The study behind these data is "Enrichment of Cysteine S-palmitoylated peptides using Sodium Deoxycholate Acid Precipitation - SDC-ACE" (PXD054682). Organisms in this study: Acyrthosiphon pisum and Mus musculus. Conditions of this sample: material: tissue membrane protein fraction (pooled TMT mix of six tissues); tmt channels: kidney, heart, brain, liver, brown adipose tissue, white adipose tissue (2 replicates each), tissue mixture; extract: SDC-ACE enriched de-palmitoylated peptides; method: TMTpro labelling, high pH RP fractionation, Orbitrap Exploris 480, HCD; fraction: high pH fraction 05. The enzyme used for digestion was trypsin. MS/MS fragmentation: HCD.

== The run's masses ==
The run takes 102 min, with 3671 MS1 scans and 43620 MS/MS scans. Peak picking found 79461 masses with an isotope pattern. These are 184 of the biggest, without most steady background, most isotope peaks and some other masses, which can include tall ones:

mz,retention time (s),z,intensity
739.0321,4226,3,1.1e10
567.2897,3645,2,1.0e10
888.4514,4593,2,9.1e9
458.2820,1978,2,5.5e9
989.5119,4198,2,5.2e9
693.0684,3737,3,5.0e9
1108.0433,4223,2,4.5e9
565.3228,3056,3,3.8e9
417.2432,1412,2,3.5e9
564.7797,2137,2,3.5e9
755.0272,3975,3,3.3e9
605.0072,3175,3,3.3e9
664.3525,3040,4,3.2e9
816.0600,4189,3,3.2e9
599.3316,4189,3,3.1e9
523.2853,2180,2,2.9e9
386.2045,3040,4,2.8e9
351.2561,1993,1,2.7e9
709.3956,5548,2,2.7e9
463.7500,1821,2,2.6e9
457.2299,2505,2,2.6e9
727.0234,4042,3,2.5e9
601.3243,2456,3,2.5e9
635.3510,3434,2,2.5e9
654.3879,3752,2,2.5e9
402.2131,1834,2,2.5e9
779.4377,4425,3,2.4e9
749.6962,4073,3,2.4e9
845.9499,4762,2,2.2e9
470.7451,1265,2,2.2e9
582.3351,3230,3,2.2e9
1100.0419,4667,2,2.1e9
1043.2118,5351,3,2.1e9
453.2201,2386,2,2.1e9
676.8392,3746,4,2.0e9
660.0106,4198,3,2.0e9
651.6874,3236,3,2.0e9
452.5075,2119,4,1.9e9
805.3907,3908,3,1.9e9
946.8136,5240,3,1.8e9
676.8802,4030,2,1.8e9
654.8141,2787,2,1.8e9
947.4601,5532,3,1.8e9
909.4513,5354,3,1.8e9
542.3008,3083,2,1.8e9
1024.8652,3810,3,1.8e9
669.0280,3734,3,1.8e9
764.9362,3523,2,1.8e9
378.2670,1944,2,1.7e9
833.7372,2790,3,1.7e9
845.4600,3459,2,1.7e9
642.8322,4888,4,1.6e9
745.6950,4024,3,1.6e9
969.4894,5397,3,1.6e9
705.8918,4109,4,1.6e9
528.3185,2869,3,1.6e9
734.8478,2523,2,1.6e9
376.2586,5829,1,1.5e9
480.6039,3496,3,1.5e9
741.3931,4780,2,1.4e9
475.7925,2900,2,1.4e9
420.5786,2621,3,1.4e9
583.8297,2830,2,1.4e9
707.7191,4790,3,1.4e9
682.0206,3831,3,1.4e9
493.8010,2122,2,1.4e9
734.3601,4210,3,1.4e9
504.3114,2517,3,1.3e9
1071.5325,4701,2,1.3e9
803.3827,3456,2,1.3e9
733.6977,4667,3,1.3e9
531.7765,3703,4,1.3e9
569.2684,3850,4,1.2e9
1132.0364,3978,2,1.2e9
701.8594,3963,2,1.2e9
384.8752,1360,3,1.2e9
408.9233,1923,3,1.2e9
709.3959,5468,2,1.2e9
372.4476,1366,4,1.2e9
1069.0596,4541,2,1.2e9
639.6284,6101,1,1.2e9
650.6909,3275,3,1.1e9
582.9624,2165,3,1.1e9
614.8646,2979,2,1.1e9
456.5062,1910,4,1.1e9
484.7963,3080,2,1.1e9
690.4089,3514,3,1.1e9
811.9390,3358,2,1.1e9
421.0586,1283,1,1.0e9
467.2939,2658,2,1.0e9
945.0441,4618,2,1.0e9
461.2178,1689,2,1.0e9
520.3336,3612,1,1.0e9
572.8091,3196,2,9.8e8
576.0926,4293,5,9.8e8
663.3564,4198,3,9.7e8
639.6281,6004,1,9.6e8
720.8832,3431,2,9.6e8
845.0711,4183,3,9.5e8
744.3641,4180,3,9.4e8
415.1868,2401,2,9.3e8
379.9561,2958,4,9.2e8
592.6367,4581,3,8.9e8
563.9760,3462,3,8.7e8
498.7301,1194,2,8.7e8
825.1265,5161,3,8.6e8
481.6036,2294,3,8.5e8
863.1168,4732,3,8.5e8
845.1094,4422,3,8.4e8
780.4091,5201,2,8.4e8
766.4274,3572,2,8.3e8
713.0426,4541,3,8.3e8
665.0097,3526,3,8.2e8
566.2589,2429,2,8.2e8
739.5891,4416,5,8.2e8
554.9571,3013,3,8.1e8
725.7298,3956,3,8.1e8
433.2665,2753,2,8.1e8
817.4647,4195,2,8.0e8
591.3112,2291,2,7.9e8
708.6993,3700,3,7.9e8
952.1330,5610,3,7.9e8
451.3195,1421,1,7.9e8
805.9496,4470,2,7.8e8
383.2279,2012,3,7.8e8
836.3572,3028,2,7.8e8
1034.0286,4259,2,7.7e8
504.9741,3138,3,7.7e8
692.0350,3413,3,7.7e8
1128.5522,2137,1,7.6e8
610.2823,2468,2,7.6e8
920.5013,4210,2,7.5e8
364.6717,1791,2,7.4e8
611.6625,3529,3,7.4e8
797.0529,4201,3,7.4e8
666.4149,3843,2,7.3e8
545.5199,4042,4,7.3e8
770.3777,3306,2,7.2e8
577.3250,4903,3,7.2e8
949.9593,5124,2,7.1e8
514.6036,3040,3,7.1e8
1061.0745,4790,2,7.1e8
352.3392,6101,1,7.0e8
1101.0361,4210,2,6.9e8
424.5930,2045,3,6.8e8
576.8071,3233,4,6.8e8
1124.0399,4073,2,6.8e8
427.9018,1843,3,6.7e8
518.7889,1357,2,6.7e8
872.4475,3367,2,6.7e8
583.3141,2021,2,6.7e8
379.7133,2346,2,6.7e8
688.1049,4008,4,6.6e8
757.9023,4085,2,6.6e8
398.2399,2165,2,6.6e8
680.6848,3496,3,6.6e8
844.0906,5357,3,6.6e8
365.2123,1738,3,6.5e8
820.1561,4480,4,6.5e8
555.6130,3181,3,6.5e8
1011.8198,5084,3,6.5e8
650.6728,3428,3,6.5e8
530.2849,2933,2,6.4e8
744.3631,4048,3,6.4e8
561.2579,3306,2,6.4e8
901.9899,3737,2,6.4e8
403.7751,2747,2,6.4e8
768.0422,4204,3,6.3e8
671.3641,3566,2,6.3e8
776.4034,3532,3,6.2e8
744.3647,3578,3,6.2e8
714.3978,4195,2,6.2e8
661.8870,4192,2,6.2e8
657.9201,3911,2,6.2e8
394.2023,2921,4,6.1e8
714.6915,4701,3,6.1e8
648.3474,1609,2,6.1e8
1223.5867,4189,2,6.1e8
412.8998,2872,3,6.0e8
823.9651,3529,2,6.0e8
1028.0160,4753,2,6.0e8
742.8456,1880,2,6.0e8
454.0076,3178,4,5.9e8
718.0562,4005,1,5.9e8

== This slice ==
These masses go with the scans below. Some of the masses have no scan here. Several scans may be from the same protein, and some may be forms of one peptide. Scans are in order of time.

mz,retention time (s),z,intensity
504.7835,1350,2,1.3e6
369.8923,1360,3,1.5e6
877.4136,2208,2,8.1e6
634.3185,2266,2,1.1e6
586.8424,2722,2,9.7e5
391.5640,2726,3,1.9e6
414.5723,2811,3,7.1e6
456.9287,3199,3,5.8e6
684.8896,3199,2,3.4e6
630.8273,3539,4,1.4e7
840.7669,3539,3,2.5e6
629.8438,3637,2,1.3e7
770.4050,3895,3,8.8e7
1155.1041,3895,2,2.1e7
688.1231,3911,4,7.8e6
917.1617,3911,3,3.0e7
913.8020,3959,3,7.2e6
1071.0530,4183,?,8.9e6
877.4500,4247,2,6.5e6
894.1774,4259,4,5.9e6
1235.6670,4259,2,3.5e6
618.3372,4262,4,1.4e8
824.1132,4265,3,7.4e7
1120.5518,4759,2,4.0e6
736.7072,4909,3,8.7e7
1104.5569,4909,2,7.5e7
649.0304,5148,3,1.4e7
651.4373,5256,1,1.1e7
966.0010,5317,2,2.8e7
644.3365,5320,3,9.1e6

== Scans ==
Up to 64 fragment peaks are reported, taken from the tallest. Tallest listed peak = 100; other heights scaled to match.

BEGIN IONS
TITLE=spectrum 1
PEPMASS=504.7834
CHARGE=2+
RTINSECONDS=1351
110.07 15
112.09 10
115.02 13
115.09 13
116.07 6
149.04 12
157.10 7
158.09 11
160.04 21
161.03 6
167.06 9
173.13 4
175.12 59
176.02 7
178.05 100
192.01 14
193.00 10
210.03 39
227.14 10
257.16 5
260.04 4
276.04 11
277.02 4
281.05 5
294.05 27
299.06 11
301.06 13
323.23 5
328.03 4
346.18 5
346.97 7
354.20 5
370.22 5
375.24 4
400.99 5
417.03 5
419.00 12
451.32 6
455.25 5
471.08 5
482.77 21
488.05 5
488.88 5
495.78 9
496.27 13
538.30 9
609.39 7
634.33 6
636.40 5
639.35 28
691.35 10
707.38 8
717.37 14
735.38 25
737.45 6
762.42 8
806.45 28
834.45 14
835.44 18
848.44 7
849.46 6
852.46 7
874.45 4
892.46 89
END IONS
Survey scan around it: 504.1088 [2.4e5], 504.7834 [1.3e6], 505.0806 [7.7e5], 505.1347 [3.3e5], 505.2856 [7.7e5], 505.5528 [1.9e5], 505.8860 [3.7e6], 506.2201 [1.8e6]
Annotated peaks:
y1	175.12
y3	375.24
y4	538.30
y5	639.35
y8(2+)	455.25
b2	157.10
b4	370.22
b6	634.33
b7	735.38
b8	834.45
y1-NH3	158.09
y2-NH3	257.16
y7-NH3	835.44
y8-NH3	892.46
b7-H2O	717.37
a7	707.38
a8	806.45
precursor-H2O(2+)	495.78
precursor-NH3(2+)	496.27
R-NH3 immonium	112.09
Call: VGGRTYTVR
Certainty: 99%
From: Amine oxidase [flavin-containing] A (Maoa, Q64133)

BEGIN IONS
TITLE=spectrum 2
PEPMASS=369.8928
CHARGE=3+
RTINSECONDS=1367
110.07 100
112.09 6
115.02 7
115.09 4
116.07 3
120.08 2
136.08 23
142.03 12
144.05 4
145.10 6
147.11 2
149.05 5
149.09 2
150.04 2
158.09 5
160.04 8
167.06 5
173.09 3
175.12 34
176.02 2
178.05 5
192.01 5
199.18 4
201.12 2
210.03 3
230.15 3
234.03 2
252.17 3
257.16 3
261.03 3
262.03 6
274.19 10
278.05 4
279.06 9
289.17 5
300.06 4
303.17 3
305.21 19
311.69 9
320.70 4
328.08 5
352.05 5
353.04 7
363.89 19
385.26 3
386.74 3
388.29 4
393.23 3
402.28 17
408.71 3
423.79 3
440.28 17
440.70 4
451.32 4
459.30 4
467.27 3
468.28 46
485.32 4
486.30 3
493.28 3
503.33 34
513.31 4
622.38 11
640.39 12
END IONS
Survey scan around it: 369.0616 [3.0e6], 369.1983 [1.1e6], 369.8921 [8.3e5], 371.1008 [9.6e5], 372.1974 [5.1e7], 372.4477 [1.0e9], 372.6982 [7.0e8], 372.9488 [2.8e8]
Annotated peaks: nothing assigned
Call: no peptide assigned

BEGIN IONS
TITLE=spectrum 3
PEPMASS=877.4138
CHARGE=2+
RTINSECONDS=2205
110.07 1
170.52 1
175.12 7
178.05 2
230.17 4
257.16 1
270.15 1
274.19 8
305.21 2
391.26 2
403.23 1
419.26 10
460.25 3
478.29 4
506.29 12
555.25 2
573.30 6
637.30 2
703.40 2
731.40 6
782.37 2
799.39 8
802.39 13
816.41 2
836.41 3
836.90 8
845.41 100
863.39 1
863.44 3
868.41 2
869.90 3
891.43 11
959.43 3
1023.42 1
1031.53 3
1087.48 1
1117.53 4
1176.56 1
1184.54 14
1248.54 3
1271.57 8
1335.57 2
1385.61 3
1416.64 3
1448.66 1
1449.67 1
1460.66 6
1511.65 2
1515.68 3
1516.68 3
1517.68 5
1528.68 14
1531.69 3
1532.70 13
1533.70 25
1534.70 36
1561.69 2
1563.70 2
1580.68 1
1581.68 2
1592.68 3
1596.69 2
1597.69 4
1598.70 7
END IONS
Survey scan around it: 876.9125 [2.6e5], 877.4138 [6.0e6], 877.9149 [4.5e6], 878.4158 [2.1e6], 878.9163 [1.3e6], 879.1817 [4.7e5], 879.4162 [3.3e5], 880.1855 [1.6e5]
Annotated peaks:
y1	175.12
y2	274.19
y3	403.23
y5	637.30
y7	863.39
y8	1023.42
y10	1248.54
y11	1335.57
b1	419.26
b2	506.29
b4	731.40
b5	891.43
b7	1117.53
y2-NH3	257.16
y5-CH4SO	573.30
y7-CH4SO	799.39
y8-CH4SO	959.43
y9-CH4SO	1087.48
y10-CH4SO	1184.54
y11-CH4SO	1271.57
b10-CH4SO	1416.64
b11-H2O	1561.69
a1	391.26
a2	478.29
a4	703.40
a5	863.44
precursor-CH4SO(2+)	845.41
precursor-H2O(2+)	868.41
whole tag	305.21
Call: [TMTpro]-NSPQC[Carbamidomethyl]PESM[Oxidation]EVR
Certainty: 99%
From: Lipopolysaccharide-responsive and beige-like anchor protein (Lrba, Q9ESE1)

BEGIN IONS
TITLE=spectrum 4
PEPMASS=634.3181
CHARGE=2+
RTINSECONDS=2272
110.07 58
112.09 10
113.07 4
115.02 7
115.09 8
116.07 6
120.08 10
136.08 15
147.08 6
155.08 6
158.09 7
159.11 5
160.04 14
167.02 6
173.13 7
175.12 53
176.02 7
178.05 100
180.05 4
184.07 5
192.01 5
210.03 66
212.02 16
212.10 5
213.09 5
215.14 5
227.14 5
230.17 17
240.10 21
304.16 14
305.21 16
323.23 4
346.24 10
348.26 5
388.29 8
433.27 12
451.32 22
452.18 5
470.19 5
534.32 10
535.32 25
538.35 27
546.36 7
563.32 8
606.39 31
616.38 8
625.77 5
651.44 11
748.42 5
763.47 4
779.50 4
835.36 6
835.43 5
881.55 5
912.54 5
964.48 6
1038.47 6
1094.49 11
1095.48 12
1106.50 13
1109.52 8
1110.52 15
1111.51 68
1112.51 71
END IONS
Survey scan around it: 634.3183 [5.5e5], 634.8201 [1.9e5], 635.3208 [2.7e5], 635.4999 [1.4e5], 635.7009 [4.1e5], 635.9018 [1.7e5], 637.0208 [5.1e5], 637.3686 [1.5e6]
Annotated peaks:
y1	175.12
y2	304.16
y6	835.36
b1	433.27
b2	546.36
b4	835.43
b5	964.48
y1-NH3	158.09
R-NH3 immonium	112.09
whole tag	305.21
Call: [TMTpro]-QLC[Carbamidomethyl]EEER
Certainty: 90%
From: Trafficking protein particle complex subunit 14 (Trappc14, Q3UTZ3)

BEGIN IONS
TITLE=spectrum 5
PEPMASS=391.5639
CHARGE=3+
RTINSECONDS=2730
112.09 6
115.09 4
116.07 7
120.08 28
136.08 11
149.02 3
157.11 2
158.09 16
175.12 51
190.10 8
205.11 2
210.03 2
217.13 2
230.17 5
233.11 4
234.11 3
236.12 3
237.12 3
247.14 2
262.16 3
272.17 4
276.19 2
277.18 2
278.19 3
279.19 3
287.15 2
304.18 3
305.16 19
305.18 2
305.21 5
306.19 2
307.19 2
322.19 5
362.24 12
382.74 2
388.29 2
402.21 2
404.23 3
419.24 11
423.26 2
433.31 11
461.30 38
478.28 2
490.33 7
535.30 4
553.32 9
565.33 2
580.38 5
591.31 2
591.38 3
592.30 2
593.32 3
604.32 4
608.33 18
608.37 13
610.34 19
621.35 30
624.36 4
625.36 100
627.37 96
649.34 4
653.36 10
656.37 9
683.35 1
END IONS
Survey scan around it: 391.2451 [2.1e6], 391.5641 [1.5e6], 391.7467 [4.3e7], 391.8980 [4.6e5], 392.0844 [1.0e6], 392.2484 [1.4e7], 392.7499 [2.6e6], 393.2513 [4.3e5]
Annotated peaks:
y1	175.12
y2	322.19
y3	419.24
y5	683.35
b2	490.33
b3	591.38
y1-H2O	157.11
y1-NH3	158.09
y2-NH3	305.16
y3-NH3	402.21
R-NH3 immonium	112.09
F immonium	120.08
Y immonium	136.08
whole tag	305.21
Call: GK[TMTpro]TYPFR
Certainty: 98%
From: Amine oxidase [flavin-containing] A (Maoa, Q64133)

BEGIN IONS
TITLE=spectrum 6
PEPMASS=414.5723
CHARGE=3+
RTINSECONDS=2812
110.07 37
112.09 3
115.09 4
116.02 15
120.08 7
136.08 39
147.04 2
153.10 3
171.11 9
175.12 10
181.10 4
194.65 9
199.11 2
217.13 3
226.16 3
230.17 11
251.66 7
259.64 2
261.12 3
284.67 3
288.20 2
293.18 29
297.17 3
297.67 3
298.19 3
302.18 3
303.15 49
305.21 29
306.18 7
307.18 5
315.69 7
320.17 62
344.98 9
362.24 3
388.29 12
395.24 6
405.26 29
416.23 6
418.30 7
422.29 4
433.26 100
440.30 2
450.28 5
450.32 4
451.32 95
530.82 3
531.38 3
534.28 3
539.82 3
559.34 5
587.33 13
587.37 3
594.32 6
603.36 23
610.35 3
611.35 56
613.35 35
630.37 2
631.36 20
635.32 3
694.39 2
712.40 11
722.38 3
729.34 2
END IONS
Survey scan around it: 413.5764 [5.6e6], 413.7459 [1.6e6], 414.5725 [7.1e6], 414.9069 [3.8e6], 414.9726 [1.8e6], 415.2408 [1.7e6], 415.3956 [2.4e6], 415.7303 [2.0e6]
Annotated peaks:
y1	451.32
y1(2+)	226.16
y2	611.35
y2(2+)	306.18
y3	712.40
y6(2+)	539.82
b2	320.17
b3	433.26
b3(2+)	217.13
b5	631.36
y2-NH3	594.32
y2-NH3(2+)	297.67
y3-H2O	694.39
y6-H2O(2+)	530.82
b2-NH3	303.15
b3-NH3	416.23
b5-H2O	613.35
b5-H2O(2+)	307.18
a3	405.26
a5	603.36
PT-CO internal	171.11
PT-H2O internal	181.10
PT internal	199.11
R-NH3 immonium	112.09
Y immonium	136.08
whole tag	305.21
Call: YRLPTC[Carbamidomethyl]K[TMTpro]
Certainty: 98%
From: SEC23-interacting protein (Sec23ip, Q6NZC7)

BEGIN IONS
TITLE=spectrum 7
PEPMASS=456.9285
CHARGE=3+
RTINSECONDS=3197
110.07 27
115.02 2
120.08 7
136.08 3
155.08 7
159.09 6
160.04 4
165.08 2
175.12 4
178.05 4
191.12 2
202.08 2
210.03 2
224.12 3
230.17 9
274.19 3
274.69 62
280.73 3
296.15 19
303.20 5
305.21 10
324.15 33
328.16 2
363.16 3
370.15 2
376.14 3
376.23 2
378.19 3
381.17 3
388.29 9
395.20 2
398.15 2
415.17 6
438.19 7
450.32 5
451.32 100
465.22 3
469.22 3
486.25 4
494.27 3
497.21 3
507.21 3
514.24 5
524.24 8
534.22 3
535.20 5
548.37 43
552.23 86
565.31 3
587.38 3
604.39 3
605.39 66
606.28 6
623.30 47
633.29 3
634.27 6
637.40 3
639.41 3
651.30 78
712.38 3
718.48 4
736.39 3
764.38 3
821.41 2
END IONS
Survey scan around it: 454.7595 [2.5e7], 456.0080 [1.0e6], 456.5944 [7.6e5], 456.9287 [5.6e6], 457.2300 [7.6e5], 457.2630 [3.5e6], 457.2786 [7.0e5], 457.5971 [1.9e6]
Annotated peaks:
y1	451.32
y2	548.37
y2(2+)	274.69
y3	605.39
y3(2+)	303.20
y4	718.48
b2	324.15
b3	381.17
b4	438.19
b5	552.23
b6	651.30
b7	764.38
b8	821.41
y3-H2O	587.38
b3-H2O	363.16
b5-H2O	534.22
b5-NH3	535.20
b6-H2O	633.29
b6-NH3	634.27
a2	296.15
a5	524.24
a6	623.30
a7	736.39
GP internal	155.08
GGNV internal	328.16
WGGN internal	415.17
H immonium	110.07
W immonium	159.09
whole tag	305.21
Call: HWGGNVLGPK[TMTpro]
Certainty: 99%
From: Large ribosomal subunit protein eL8 (Rpl7a, P12970)

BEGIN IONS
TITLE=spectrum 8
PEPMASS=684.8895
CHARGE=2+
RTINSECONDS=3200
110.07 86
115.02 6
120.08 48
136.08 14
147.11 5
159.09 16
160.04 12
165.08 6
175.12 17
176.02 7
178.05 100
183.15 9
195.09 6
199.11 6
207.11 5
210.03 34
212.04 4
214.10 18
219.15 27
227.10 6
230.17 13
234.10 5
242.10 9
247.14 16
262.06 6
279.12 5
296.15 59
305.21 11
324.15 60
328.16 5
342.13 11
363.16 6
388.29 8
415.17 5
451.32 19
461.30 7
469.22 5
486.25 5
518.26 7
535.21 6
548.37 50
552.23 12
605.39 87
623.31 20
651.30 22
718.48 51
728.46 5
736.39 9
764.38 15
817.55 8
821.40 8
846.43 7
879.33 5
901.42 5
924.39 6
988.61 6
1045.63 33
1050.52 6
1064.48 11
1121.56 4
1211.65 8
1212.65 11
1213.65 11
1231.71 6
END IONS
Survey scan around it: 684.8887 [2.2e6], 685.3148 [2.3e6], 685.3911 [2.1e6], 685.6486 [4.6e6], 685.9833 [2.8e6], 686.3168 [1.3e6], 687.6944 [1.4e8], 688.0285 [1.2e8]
The same neutral mass as scan 7, in a different charge state and at about the same time. The peaks in common include that scan's b5, b6, b7, b8, y1, y2, y3 and y4.
Annotated peaks:
y1	451.32
y2	548.37
y3	605.39
y4	718.48
y5	817.55
y7	988.61
y8	1045.63
y9	1231.71
b2	324.15
b5	552.23
b6	651.30
b7	764.38
b8	821.40
b3-H2O	363.16
b5-NH3	535.21
a2	296.15
a6	623.31
a7	736.39
GGNV internal	328.16
WGGN internal	415.17
H immonium	110.07
W immonium	159.09
whole tag	305.21
Call: HWGGNVLGPK[TMTpro]
Certainty: 99%
From: Large ribosomal subunit protein eL8 (Rpl7a, P12970)

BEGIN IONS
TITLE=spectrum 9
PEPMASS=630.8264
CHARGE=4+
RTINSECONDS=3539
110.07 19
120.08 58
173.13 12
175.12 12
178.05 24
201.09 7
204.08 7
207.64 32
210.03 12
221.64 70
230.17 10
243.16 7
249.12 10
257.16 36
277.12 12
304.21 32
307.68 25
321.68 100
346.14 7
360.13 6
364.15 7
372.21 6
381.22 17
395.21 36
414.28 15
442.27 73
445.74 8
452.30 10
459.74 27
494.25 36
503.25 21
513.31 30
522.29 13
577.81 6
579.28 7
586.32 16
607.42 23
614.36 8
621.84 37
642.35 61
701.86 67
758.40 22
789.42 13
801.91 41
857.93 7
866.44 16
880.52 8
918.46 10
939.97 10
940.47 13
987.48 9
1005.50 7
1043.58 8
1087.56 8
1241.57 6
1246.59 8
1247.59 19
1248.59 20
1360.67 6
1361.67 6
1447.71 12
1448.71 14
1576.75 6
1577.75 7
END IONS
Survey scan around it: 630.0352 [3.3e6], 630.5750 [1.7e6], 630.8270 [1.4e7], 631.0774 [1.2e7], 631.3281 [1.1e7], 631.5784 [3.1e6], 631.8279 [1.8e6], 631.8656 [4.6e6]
Annotated peaks:
y1	175.12
y2	607.42
y2(2+)	304.21
y5	880.52
y6	1043.58
y6(2+)	522.29
y7(2+)	586.32
y8(2+)	621.84
y9(2+)	701.86
y10(2+)	758.40
y11(2+)	801.91
y12(2+)	866.44
y13(2+)	939.97
b1	442.27
b1(2+)	221.64
b2	513.31
b2(2+)	257.16
b3	642.35
b3(2+)	321.68
b4	789.42
b4(2+)	395.21
b5	918.46
b5(2+)	459.74
b6	1005.50
b6(2+)	503.25
y7-NH3(2+)	577.81
b6-H2O	987.48
b6-H2O(2+)	494.25
a1	414.28
a3	614.36
AE internal	201.09
EF-CO internal	249.12
EF internal	277.12
FES-H2O internal	346.14
C[Carbamidomethyl]AQ internal	360.13
FES internal	364.15
H immonium	110.07
F immonium	120.08
y13(2+)+i	940.47
Call: [TMTpro]-HAEFESLC[Carbamidomethyl]AQYSADK[TMTpro]R
Certainty: 99%
From: Lipopolysaccharide-responsive and beige-like anchor protein (Lrba, Q9ESE1)

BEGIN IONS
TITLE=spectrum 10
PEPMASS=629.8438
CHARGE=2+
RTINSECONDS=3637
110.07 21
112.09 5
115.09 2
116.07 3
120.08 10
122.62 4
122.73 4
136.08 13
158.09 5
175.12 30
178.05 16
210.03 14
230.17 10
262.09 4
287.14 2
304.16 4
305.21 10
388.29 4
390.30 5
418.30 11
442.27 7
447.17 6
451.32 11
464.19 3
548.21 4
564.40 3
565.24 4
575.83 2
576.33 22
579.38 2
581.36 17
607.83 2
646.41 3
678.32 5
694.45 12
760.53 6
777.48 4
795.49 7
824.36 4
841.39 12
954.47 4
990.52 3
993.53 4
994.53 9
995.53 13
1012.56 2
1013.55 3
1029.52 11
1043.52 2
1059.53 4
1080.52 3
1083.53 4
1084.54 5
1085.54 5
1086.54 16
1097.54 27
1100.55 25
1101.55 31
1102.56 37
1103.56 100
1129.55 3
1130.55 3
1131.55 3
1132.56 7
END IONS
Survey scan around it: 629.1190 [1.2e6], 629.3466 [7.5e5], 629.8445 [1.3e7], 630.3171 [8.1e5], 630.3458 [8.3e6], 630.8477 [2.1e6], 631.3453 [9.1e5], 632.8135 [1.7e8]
Annotated peaks:
y1	175.12
y2	304.16
y3	464.19
y4	565.24
y5	678.32
y6	841.39
b1	418.30
b2	581.36
b3	694.45
b4	795.49
y1-NH3	158.09
y2-NH3	287.14
y3-NH3	447.17
y4-NH3	548.21
y6-NH3	824.36
b4-H2O	777.48
a1	390.30
R-NH3 immonium	112.09
Y immonium	136.08
whole tag	305.21
Call: [TMTpro]-LYLTC[Carbamidomethyl]ER
Certainty: 99%
From: Neurobeachin like 1 (Nbeal1, E9PYP2)

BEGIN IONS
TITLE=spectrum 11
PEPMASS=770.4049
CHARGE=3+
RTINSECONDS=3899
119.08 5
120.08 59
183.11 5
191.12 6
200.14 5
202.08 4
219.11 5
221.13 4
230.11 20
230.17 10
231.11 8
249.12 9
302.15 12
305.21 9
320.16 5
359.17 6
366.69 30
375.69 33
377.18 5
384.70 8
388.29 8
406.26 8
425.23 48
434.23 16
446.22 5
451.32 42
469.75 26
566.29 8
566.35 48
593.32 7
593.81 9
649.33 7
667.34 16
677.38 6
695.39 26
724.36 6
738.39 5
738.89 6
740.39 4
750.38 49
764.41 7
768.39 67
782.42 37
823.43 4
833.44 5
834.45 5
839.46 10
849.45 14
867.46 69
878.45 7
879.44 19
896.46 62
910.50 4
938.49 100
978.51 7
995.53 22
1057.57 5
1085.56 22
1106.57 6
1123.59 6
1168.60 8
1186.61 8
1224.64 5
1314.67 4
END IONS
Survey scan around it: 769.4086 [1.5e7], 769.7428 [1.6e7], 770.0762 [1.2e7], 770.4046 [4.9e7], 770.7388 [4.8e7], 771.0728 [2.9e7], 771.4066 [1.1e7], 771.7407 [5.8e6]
Annotated peaks:
y1	451.32
y2	566.35
y3	695.39
y4	782.42
y5	896.46
y6	995.53
y7	1123.59
y8	1224.64
b1	406.26
b2	566.29
b3	667.34
b4	768.39
b5	867.46
b6	938.49
b7	1085.56
b8	1186.61
b9	1314.67
y3-H2O	677.38
y4-H2O	764.41
y5-H2O	878.45
y5-NH3	879.44
y6-NH3	978.51
y7-NH3	1106.57
b3-H2O	649.33
b4-H2O	750.38
b5-H2O	849.45
b8-H2O	1168.60
a4	740.39
a5	839.46
a6	910.50
a7	1057.57
AF-CO internal	191.12
NS internal	202.08
AF internal	219.11
FT-CO internal	221.13
TQ internal	230.11
FT-H2O internal	231.11
FT internal	249.12
AFT-H2O internal	302.15
AFT internal	320.16
FTQ-H2O internal	359.17
FTQ internal	377.18
F immonium	120.08
whole tag	305.21
Call: [TMTpro]-TC[Carbamidomethyl]TTVAFTQVNSEDK[TMTpro]
Certainty: 99%
From: Large ribosomal subunit protein eL8 (Rpl7a, P12970)

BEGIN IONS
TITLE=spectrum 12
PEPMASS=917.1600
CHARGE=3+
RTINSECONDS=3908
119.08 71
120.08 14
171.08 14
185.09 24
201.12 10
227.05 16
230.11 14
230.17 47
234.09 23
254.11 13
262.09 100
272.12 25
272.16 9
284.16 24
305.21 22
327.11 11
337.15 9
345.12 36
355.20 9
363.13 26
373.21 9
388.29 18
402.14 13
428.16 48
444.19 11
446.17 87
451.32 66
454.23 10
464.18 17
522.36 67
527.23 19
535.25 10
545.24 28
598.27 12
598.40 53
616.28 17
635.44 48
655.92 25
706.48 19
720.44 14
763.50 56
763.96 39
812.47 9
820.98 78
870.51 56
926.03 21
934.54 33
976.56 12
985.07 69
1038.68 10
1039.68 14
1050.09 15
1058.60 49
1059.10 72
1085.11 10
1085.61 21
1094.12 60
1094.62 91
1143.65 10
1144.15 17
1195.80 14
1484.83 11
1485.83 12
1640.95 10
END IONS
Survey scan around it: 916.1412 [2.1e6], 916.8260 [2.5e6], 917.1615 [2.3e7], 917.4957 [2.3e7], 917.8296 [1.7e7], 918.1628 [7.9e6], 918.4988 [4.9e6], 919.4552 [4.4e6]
Annotated peaks:
y1	451.32
y2	522.36
y3	635.44
y4	706.48
y5	763.50
y6	1195.80
y6(2+)	598.40
y7(2+)	655.92
y8(2+)	720.44
y9(2+)	763.96
y10	1640.95
y10(2+)	820.98
y11(2+)	870.51
y12(2+)	934.54
y13(2+)	985.07
y14(2+)	1058.60
y15(2+)	1094.12
y16(2+)	1143.65
b2	262.09
b3	363.13
b4	464.18
y10-NH3(2+)	812.47
y12-NH3(2+)	926.03
y13-NH3(2+)	976.56
y14-NH3(2+)	1050.09
y15-H2O(2+)	1085.11
y15-NH3(2+)	1085.61
b3-H2O	345.12
b4-H2O	446.17
b5-H2O	545.24
b6-H2O	616.28
a2	234.09
TV internal	201.12
TQ internal	230.11
TVA internal	272.16
TTVA internal	373.21
F immonium	120.08
whole tag	305.21
y14(2+)+i	1059.10
y15(2+)+i	1094.62
y16(2+)+i	1144.15
Call: TC[Carbamidomethyl]TTVAFTQVNSEDK[TMTpro]GALAK[TMTpro]
Certainty: 99%
From: Large ribosomal subunit protein eL8 (Rpl7a, P12970)

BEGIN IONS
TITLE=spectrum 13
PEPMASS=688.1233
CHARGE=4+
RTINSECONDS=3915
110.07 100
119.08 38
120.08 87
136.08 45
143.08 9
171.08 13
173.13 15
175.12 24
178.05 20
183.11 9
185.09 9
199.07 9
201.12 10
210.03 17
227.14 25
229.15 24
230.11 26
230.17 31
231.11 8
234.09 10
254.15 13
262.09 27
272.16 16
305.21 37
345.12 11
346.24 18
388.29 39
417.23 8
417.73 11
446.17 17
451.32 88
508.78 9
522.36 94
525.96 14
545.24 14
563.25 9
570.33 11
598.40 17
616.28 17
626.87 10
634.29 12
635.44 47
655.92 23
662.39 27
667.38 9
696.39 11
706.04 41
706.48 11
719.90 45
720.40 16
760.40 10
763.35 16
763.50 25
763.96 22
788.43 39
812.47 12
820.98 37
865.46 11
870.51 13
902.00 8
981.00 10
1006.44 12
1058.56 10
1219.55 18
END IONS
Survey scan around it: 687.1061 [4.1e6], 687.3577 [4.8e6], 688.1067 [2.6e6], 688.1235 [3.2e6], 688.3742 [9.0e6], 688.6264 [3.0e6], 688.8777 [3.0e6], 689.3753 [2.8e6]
The same neutral mass as scan 12, at another charge and at about the same time. The peaks in common include that scan's y3, y4, y5, y6(2+), y7(2+), y9(2+), y10(2+) and y11(2+).
Annotated peaks:
y1	451.32
y2	522.36
y3	635.44
y4	706.48
y5	763.50
y6(2+)	598.40
y7(2+)	655.92
y9(2+)	763.96
y10(2+)	820.98
y11(2+)	870.51
b2	262.09
b5	563.25
b6	634.29
y10-NH3(2+)	812.47
b3-H2O	345.12
b4-H2O	446.17
b5-H2O	545.24
b6-H2O	616.28
b7-H2O	763.35
a2	234.09
TV-CO internal	173.13
TV-H2O internal	183.11
TV internal	201.12
TQ internal	230.11
TVA-H2O internal	254.15
TVA internal	272.16
F immonium	120.08
whole tag	305.21
Call: TC[Carbamidomethyl]TTVAFTQVNSEDK[TMTpro]GALAK[TMTpro]
Certainty: 99%
From: Large ribosomal subunit protein eL8 (Rpl7a, P12970)

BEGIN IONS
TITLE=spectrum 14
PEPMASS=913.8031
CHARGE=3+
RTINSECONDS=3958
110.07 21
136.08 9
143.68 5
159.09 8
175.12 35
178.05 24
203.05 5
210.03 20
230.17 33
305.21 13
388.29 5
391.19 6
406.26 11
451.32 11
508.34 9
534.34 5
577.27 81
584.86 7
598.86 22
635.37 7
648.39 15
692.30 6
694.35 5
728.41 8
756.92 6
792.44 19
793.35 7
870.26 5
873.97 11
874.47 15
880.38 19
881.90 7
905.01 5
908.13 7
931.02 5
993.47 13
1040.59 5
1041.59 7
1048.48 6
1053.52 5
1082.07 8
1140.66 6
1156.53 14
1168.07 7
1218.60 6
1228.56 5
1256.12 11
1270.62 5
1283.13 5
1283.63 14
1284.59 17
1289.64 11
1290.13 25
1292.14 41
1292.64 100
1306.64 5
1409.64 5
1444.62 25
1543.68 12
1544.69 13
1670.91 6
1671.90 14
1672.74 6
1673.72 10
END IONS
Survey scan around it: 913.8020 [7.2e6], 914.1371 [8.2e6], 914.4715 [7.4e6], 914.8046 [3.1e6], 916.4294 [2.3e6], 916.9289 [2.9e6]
Annotated peaks:
y1	175.12
y3	391.19
y4	577.27
y5	692.30
y6	793.35
y7	880.38
y8	993.47
y9	1156.53
y11	1284.59
y12	1444.62
y13	1543.68
y14	1672.74
b1	406.26
b3	635.37
b4(2+)	534.34
b5(2+)	598.86
b6(2+)	648.39
b7(2+)	728.41
b8(2+)	756.92
b9(2+)	792.44
b10(2+)	873.97
b14(2+)	1082.07
b17(2+)	1283.13
precursor-NH3(3+)	908.13
Y immonium	136.08
W immonium	159.09
whole tag	305.21
b10(2+)+i	874.47
b17(2+)+i	1283.63
y13+i	1544.69
Call: [TMTpro]-TTQK[TMTpro]EVC[Carbamidomethyl]GAYLSTDWSER
Certainty: 99%
From: TBC1 domain family member 24 (Tbc1d24, Q3UUG6)

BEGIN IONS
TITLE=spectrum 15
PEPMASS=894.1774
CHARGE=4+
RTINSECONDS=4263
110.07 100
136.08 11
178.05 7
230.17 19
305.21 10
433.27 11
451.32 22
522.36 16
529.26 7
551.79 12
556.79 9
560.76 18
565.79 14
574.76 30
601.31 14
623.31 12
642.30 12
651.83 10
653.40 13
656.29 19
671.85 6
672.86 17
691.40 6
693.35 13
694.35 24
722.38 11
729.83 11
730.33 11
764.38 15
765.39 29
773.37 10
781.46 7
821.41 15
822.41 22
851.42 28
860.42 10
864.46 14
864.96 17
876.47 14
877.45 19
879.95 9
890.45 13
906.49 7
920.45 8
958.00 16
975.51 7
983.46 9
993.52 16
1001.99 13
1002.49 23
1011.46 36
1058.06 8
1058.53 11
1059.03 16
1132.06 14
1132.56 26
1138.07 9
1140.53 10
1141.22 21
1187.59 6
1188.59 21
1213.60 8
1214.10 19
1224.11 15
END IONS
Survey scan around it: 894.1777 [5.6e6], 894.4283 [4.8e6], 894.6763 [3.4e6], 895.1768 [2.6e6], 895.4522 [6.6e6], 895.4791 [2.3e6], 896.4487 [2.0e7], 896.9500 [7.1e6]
Annotated peaks:
y1	451.32
y2	522.36
y3	653.40
y4	781.46
y12(2+)	864.46
y14(2+)	1001.99
y15(2+)	1058.53
y16(2+)	1132.06
y17(2+)	1213.60
b1	433.27
b4	722.38
b5	851.42
b6	1011.46
b7(2+)	574.76
b8(2+)	656.29
b9(2+)	729.83
a6	983.46
H immonium	110.07
Y immonium	136.08
whole tag	305.21
b9(2+)+i	730.33
y12(2+)+i	864.96
y14(2+)+i	1002.49
y15(2+)+i	1059.03
y16(2+)+i	1132.56
y17(2+)+i	1214.10
Call: [TMTpro]-QMGTEC[Carbamidomethyl]HYFIC[Carbamidomethyl]DVGNREEVYQMAK[TMTpro]
Certainty: 99%
From: Short-chain dehydrogenase/reductase 3 (Dhrs3, O88876)

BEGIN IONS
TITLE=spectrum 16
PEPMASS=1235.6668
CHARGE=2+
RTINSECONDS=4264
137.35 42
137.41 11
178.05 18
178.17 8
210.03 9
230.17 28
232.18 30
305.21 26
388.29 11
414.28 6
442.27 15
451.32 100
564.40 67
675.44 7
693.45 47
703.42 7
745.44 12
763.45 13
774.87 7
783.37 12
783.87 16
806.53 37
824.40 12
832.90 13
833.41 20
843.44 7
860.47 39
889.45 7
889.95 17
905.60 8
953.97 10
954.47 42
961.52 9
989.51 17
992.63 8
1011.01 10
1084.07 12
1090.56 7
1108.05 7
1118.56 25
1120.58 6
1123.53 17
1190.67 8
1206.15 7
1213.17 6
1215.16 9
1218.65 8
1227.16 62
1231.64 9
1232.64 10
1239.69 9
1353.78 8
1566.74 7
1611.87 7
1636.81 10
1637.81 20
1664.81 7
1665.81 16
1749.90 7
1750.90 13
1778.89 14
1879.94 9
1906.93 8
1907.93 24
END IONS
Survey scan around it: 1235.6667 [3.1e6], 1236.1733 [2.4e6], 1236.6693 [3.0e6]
Annotated peaks:
y1	451.32
y2	564.40
y3	693.45
y4	806.53
y5	905.60
y6	992.63
y8	1239.69
b1	442.27
b3	745.44
b4	860.47
b5	989.51
b6	1118.56
b7	1231.64
b10(2+)	783.37
b11	1664.81
b11(2+)	832.90
b12(2+)	889.45
b13	1906.93
b13(2+)	953.97
y3-H2O	675.44
b4-NH3	843.44
a1	414.28
a5	961.52
a6	1090.56
a11	1636.81
precursor-NH3(2+)	1227.16
whole tag	305.21
b10(2+)+i	783.87
b11(2+)+i	833.41
b7+i	1232.64
Call: [TMTpro]-HFRDEELSC[Carbamidomethyl]SVLELK[TMTpro]
Certainty: 99%
From: Serine protease inhibitor A3K (Serpina3k, P07759) (or a close relative)

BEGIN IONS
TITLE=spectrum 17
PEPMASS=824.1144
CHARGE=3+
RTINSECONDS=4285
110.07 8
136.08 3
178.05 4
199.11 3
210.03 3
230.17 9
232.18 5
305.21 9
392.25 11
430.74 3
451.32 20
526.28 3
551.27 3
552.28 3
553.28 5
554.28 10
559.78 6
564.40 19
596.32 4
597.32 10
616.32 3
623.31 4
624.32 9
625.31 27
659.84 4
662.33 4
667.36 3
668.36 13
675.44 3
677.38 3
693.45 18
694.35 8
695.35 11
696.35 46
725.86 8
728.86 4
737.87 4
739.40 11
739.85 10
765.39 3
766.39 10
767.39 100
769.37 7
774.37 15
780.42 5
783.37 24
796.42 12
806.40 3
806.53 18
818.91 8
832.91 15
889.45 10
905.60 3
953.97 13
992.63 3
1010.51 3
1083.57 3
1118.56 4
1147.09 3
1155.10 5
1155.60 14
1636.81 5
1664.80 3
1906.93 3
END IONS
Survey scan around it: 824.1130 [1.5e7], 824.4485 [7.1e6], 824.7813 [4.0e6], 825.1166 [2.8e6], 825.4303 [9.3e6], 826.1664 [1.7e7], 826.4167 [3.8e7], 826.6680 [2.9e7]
The same neutral mass as scan 16, in a different charge state and at about the same time. Recurring here: that scan's b13, b13(2+), y1, y2, y3, y4, y5 and y6.
Annotated peaks:
y1	451.32
y2	564.40
y3	693.45
y4	806.53
y5	905.60
y6	992.63
b4(2+)	430.74
b6	1118.56
b6(2+)	559.78
b7(2+)	616.32
b8(2+)	659.84
b9(2+)	739.85
b10(2+)	783.37
b11	1664.80
b11(2+)	832.91
b12(2+)	889.45
b13	1906.93
b13(2+)	953.97
b14(2+)	1010.51
y3-H2O	675.44
b6-NH3(2+)	551.27
b10-H2O(2+)	774.37
a11	1636.81
H immonium	110.07
whole tag	305.21
Call: [TMTpro]-HFRDEELSC[Carbamidomethyl]SVLELK[TMTpro]
Certainty: 99%
From: Serine protease inhibitor A3K (Serpina3k, P07759) (or a close relative)

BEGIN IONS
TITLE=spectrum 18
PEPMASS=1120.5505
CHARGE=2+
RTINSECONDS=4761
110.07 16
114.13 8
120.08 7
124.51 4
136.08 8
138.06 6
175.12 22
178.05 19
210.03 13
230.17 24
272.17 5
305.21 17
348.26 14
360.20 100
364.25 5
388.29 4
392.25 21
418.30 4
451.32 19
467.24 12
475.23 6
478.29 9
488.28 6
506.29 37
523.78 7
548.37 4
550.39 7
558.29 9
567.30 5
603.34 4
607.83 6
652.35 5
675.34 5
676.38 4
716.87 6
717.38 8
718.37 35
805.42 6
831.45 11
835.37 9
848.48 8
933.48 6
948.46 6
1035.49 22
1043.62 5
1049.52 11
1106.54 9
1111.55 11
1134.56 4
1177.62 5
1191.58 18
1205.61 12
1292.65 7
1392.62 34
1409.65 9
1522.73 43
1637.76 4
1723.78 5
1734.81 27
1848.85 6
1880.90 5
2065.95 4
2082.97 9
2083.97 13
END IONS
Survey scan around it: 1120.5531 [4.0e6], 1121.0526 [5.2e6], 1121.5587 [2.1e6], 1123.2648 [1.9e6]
Annotated peaks:
y1	175.12
y3	360.20
y4	475.23
y6	675.34
y7	835.37
y8	948.46
y9	1035.49
y10	1134.56
y11	1191.58
y12	1409.65
y13	1522.73
y14	1637.76
y15	1734.81
y16	1848.85
b1	392.25
b2	506.29
b3	603.34
b4	718.37
b5	831.45
b6	1049.52
b7	1106.54
b8	1205.61
b9	1292.65
b14	1880.90
y12-NH3	1392.62
b2-H2O	488.28
a1	364.25
a2	478.29
a8	1177.62
precursor-H2O(2+)	1111.55
whole tag	305.21
Call: [TMTpro]-SNPDLW[Dioxidation]GVSLC[Carbamidomethyl]TVDGQR
Certainty: 90%
From: Glutaminase liver isoform, mitochondrial (Gls2, Q571F8)

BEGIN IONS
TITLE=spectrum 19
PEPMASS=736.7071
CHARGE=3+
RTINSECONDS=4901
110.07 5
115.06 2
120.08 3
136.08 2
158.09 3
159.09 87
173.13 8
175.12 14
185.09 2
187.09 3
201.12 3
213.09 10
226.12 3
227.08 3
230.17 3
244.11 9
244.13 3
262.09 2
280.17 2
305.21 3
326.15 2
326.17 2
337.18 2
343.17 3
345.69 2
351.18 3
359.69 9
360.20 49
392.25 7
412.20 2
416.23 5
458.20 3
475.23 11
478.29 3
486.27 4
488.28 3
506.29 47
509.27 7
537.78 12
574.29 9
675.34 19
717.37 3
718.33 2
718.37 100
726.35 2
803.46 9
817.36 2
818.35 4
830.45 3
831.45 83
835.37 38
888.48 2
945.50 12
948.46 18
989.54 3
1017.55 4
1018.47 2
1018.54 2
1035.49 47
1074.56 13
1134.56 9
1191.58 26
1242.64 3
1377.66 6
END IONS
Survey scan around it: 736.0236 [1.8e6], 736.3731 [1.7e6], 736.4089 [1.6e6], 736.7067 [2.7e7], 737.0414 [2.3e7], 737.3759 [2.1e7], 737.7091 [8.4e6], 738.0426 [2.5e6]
Relative to scan 18, this peptide measures about 31.99 Da lighter. Shared peaks include scan 18's y3, y4, y6, y7, y8, y9, y10 and y11. Shifted by that mass: that scan's b7 to 1074.56, y12 to 1377.66.
Annotated peaks:
y1	175.12
y3	360.20
y4	475.23
y5	574.29
y6	675.34
y7	835.37
y8	948.46
y9	1035.49
y10	1134.56
y11	1191.58
y12	1377.66
b1	392.25
b2	506.29
b4	718.37
b5	831.45
b7	1074.56
y1-NH3	158.09
y3-NH3	343.17
y4-NH3	458.20
y7-H2O	817.36
y7-NH3	818.35
y9-NH3	1018.47
b2-H2O	488.28
b9-H2O	1242.64
a2	478.29
a5	803.46
SL-CO internal	173.13
PD-CO internal	185.09
SL internal	201.12
PD internal	213.09
GVS-H2O internal	226.12
WG internal	244.11
GVS internal	244.13
C[Carbamidomethyl]T internal	262.09
PDL internal	326.17
W immonium	159.09
whole tag	305.21
Call: [TMTpro]-SNPDLWGVSLC[Carbamidomethyl]TVDGQR
Certainty: 99%
From: Glutaminase liver isoform, mitochondrial (Gls2, Q571F8)

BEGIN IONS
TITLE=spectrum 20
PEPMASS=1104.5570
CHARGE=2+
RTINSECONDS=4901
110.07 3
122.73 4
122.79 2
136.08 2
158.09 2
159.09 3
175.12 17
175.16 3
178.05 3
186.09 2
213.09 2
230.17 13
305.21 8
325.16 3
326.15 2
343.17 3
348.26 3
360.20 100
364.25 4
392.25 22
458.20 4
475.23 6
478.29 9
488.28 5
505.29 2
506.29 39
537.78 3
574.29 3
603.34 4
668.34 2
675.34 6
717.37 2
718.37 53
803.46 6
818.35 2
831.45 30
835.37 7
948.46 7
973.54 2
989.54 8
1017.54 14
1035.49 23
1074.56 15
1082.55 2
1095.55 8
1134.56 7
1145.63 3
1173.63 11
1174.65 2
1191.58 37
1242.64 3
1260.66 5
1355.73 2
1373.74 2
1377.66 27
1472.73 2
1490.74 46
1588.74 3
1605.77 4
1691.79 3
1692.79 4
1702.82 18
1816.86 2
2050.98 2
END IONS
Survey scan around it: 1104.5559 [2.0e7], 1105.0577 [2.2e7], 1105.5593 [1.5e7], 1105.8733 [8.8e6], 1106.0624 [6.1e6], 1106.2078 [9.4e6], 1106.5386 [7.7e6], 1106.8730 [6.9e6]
The same neutral mass as scan 19, in a different charge state and at about the same time. Recurring here: that scan's y5, y6, y7, y8, y9, y10, y11 and y12.
Annotated peaks:
y1	175.12
y3	360.20
y4	475.23
y5	574.29
y6	675.34
y7	835.37
y8	948.46
y9	1035.49
y10	1134.56
y11	1191.58
y12	1377.66
y13	1490.74
y14	1605.77
y15	1702.82
y16	1816.86
b1	392.25
b2	506.29
b3	603.34
b4	718.37
b5	831.45
b6	1017.54
b7	1074.56
b8	1173.63
b9	1260.66
b10	1373.74
y1-NH3	158.09
y3-NH3	343.17
y4-NH3	458.20
y7-NH3	818.35
y13-H2O	1472.73
y14-NH3	1588.74
b2-H2O	488.28
b9-H2O	1242.64
b10-H2O	1355.73
a1	364.25
a2	478.29
a5	803.46
a6	989.54
a8	1145.63
precursor-H2O(2+)	1095.55
GQ internal	186.09
PD internal	213.09
PDLWGV internal	668.34
W immonium	159.09
whole tag	305.21
Call: [TMTpro]-SNPDLWGVSLC[Carbamidomethyl]TVDGQR
Certainty: 99%
From: Glutaminase liver isoform, mitochondrial (Gls2, Q571F8)

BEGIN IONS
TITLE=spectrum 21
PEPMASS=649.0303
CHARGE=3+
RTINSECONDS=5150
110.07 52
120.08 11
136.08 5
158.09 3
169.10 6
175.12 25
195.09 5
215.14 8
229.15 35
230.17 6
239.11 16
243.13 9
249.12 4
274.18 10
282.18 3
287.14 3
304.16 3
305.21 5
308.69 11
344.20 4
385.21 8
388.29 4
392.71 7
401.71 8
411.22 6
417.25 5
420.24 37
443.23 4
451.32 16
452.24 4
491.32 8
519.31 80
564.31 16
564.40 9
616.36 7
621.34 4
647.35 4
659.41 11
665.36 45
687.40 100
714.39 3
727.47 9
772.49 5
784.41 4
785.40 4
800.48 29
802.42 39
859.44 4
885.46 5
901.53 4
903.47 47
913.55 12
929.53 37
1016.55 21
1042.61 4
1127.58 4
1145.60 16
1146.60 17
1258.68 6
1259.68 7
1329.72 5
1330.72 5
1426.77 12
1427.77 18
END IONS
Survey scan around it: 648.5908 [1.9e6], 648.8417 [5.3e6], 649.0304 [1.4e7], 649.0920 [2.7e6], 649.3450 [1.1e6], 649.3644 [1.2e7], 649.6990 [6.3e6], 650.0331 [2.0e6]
Annotated peaks:
y1	175.12
y2	304.16
y3	417.25
y4	564.31
y5	665.36
y6	802.42
y6(2+)	401.71
y7	903.47
y7(2+)	452.24
y8	1016.55
y9	1145.60
y10	1258.68
y11	1329.72
y12	1426.77
b1	420.24
b2	519.31
b3	616.36
b4	687.40
b5	800.48
b6	929.53
b7	1042.61
y1-NH3	158.09
y2-NH3	287.14
y5-H2O	647.35
y6-H2O	784.41
y6-NH3	785.40
y6-H2O(2+)	392.71
y7-H2O	885.46
y7-H2O(2+)	443.23
y9-H2O	1127.58
a2	491.32
a4	659.41
a5	772.49
a6	901.53
PA internal	169.10
IT internal	215.14
TH internal	239.11
LE internal	243.13
TF internal	249.12
PAL internal	282.18
PALE internal	411.22
H immonium	110.07
F immonium	120.08
whole tag	305.21
y9+i	1146.60
y10+i	1259.68
y11+i	1330.72
y12+i	1427.77
Call: [TMTpro]-DVPALEITHTFLER
Certainty: 99%
From: Amine oxidase [flavin-containing] A (Maoa, Q64133)

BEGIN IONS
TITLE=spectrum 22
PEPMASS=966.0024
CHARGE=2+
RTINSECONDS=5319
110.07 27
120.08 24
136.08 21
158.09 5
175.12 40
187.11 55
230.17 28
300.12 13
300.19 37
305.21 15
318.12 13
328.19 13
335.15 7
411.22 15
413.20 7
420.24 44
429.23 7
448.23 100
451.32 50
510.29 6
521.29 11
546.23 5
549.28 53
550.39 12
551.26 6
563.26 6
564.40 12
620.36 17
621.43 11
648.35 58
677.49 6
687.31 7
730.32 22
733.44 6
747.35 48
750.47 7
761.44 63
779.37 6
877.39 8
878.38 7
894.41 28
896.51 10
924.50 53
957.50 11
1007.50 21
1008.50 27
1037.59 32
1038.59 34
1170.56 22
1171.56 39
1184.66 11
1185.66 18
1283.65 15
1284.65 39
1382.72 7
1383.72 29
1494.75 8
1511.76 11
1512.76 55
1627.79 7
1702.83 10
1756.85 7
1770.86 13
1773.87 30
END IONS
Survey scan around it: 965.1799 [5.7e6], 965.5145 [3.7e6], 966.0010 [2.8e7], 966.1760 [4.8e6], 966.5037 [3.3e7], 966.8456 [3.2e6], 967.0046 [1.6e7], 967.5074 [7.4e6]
Annotated peaks:
y1	175.12
y2	335.15
y3	448.23
y4	563.26
y6	747.35
y7	894.41
y8	1007.50
y9	1170.56
y10	1283.65
y11	1382.72
y12	1511.76
b1	420.24
b2	549.28
b3	648.35
b4	761.44
b5	924.50
b6	1037.59
b7	1184.66
y1-NH3	158.09
y2-NH3	318.12
y4-NH3	546.23
y6-NH3	730.32
y7-NH3	877.39
a2	521.29
a3	620.36
a4	733.44
a5	896.51
PSD internal	300.12
PSDL internal	413.20
F immonium	120.08
Y immonium	136.08
whole tag	305.21
b6+i	1038.59
Call: [TMTpro]-DEVLYLFPSDLC[Carbamidomethyl]R
Certainty: 99%
From: Lysosome membrane protein 2 (Scarb2, O35114)

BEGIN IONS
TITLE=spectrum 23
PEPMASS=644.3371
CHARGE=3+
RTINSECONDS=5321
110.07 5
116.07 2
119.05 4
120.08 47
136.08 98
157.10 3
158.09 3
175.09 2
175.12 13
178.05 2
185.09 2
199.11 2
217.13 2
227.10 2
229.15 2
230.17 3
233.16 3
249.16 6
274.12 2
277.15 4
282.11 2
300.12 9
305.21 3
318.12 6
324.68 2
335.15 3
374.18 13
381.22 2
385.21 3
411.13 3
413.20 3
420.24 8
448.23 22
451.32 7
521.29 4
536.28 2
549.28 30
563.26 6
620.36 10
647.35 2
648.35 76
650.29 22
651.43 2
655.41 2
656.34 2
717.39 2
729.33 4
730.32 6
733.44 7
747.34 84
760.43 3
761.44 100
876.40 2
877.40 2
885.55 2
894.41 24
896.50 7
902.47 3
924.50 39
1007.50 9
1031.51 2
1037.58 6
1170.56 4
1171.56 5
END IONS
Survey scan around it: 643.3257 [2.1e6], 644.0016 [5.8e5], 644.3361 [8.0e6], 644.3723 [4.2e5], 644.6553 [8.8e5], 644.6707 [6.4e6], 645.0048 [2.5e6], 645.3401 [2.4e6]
Same neutral mass as scan 22, at another charge and at about the same time. Shared peaks include scan 22's y1, y2, y3, y4, y6, y7, y8 and y9.
Annotated peaks:
y1	175.12
y2	335.15
y3	448.23
y4	563.26
y5	650.29
y6	747.34
y6(2+)	374.18
y7	894.41
y8	1007.50
y9	1170.56
b1	420.24
b2	549.28
b3	648.35
b4	761.44
b5	924.50
b6	1037.58
y1-NH3	158.09
y2-NH3	318.12
y6-H2O	729.33
y6-NH3	730.32
y7-H2O	876.40
a2	521.29
a3	620.36
a4	733.44
a5	896.50
PS-CO internal	157.10
PS internal	185.09
LY-CO internal	249.16
LC[Carbamidomethyl] internal	274.12
LY internal	277.15
PSD-H2O internal	282.11
PSD internal	300.12
PSDL internal	413.20
F immonium	120.08
Y immonium	136.08
whole tag	305.21
y9+i	1171.56
Call: [TMTpro]-DEVLYLFPSDLC[Carbamidomethyl]R
Certainty: 99%
From: Lysosome membrane protein 2 (Scarb2, O35114)

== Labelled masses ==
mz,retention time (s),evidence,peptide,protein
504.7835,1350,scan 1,VGGRTYTVR,Maoa
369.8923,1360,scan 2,unlabelled,-
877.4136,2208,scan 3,[TMTpro]-NSPQC[Carbamidomethyl]PESM[Oxidation]EVR,Lrba
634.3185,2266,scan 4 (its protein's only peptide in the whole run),[TMTpro]-QLC[Carbamidomethyl]EEER,Trappc14 (rests on one peptide)
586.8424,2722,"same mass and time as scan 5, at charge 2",GK[TMTpro]TYPFR,Maoa
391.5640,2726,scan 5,GK[TMTpro]TYPFR,Maoa
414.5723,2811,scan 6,YRLPTC[Carbamidomethyl]K[TMTpro],Sec23ip
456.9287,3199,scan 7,HWGGNVLGPK[TMTpro],Rpl7a
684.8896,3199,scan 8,HWGGNVLGPK[TMTpro],Rpl7a
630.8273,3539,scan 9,[TMTpro]-HAEFESLC[Carbamidomethyl]AQYSADK[TMTpro]R,Lrba
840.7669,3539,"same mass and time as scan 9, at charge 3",[TMTpro]-HAEFESLC[Carbamidomethyl]AQYSADK[TMTpro]R,Lrba
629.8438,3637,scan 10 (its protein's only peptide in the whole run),[TMTpro]-LYLTC[Carbamidomethyl]ER,Nbeal1 (rests on one peptide)
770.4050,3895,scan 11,[TMTpro]-TC[Carbamidomethyl]TTVAFTQVNSEDK[TMTpro],Rpl7a
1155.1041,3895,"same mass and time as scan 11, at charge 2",[TMTpro]-TC[Carbamidomethyl]TTVAFTQVNSEDK[TMTpro],Rpl7a
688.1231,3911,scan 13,TC[Carbamidomethyl]TTVAFTQVNSEDK[TMTpro]GALAK[TMTpro],Rpl7a
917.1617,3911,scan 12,TC[Carbamidomethyl]TTVAFTQVNSEDK[TMTpro]GALAK[TMTpro],Rpl7a
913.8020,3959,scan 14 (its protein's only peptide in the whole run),[TMTpro]-TTQK[TMTpro]EVC[Carbamidomethyl]GAYLSTDWSER,Tbc1d24 (rests on one peptide)
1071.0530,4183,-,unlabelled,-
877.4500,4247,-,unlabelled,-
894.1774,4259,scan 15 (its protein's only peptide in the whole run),[TMTpro]-QMGTEC[Carbamidomethyl]HYFIC[Carbamidomethyl]DVGNREEVYQMAK[TMTpro],Dhrs3 (rests on one peptide)
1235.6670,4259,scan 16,[TMTpro]-HFRDEELSC[Carbamidomethyl]SVLELK[TMTpro],Serpina3k (or a close relative)
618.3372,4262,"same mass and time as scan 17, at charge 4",[TMTpro]-HFRDEELSC[Carbamidomethyl]SVLELK[TMTpro],Serpina3k (or a close relative)
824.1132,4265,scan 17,[TMTpro]-HFRDEELSC[Carbamidomethyl]SVLELK[TMTpro],Serpina3k (or a close relative)
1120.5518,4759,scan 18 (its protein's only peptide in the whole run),[TMTpro]-SNPDLW[Dioxidation]GVSLC[Carbamidomethyl]TVDGQR,Gls2 (rests on one peptide)
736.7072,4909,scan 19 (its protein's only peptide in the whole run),[TMTpro]-SNPDLWGVSLC[Carbamidomethyl]TVDGQR,Gls2 (rests on one peptide)
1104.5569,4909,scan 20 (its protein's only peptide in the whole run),[TMTpro]-SNPDLWGVSLC[Carbamidomethyl]TVDGQR,Gls2 (rests on one peptide)
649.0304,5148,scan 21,[TMTpro]-DVPALEITHTFLER,Maoa
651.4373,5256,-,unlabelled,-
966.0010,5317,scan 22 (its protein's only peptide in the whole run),[TMTpro]-DEVLYLFPSDLC[Carbamidomethyl]R,Scarb2 (rests on one peptide)
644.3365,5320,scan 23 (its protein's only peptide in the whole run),[TMTpro]-DEVLYLFPSDLC[Carbamidomethyl]R,Scarb2 (rests on one peptide)

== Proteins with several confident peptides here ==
- Scans 1, 5 and 21: 3 peptides of Amine oxidase [flavin-containing] A (Maoa, Q64133). These scans cover residues 48-56, 103-109 and 480-493 of its 526 residues.
- Scans 3 and 9: 2 peptides of Lipopolysaccharide-responsive and beige-like anchor protein (Lrba, Q9ESE1). These scans cover residues 828-839 and 1918-1933 of its 2856 residues.
- Scans 7, 8, 11, 12 and 13: 3 peptides of Large ribosomal subunit protein eL8 (Rpl7a, P12970). These scans cover residues 198-217 and 236-245 of its 266 residues.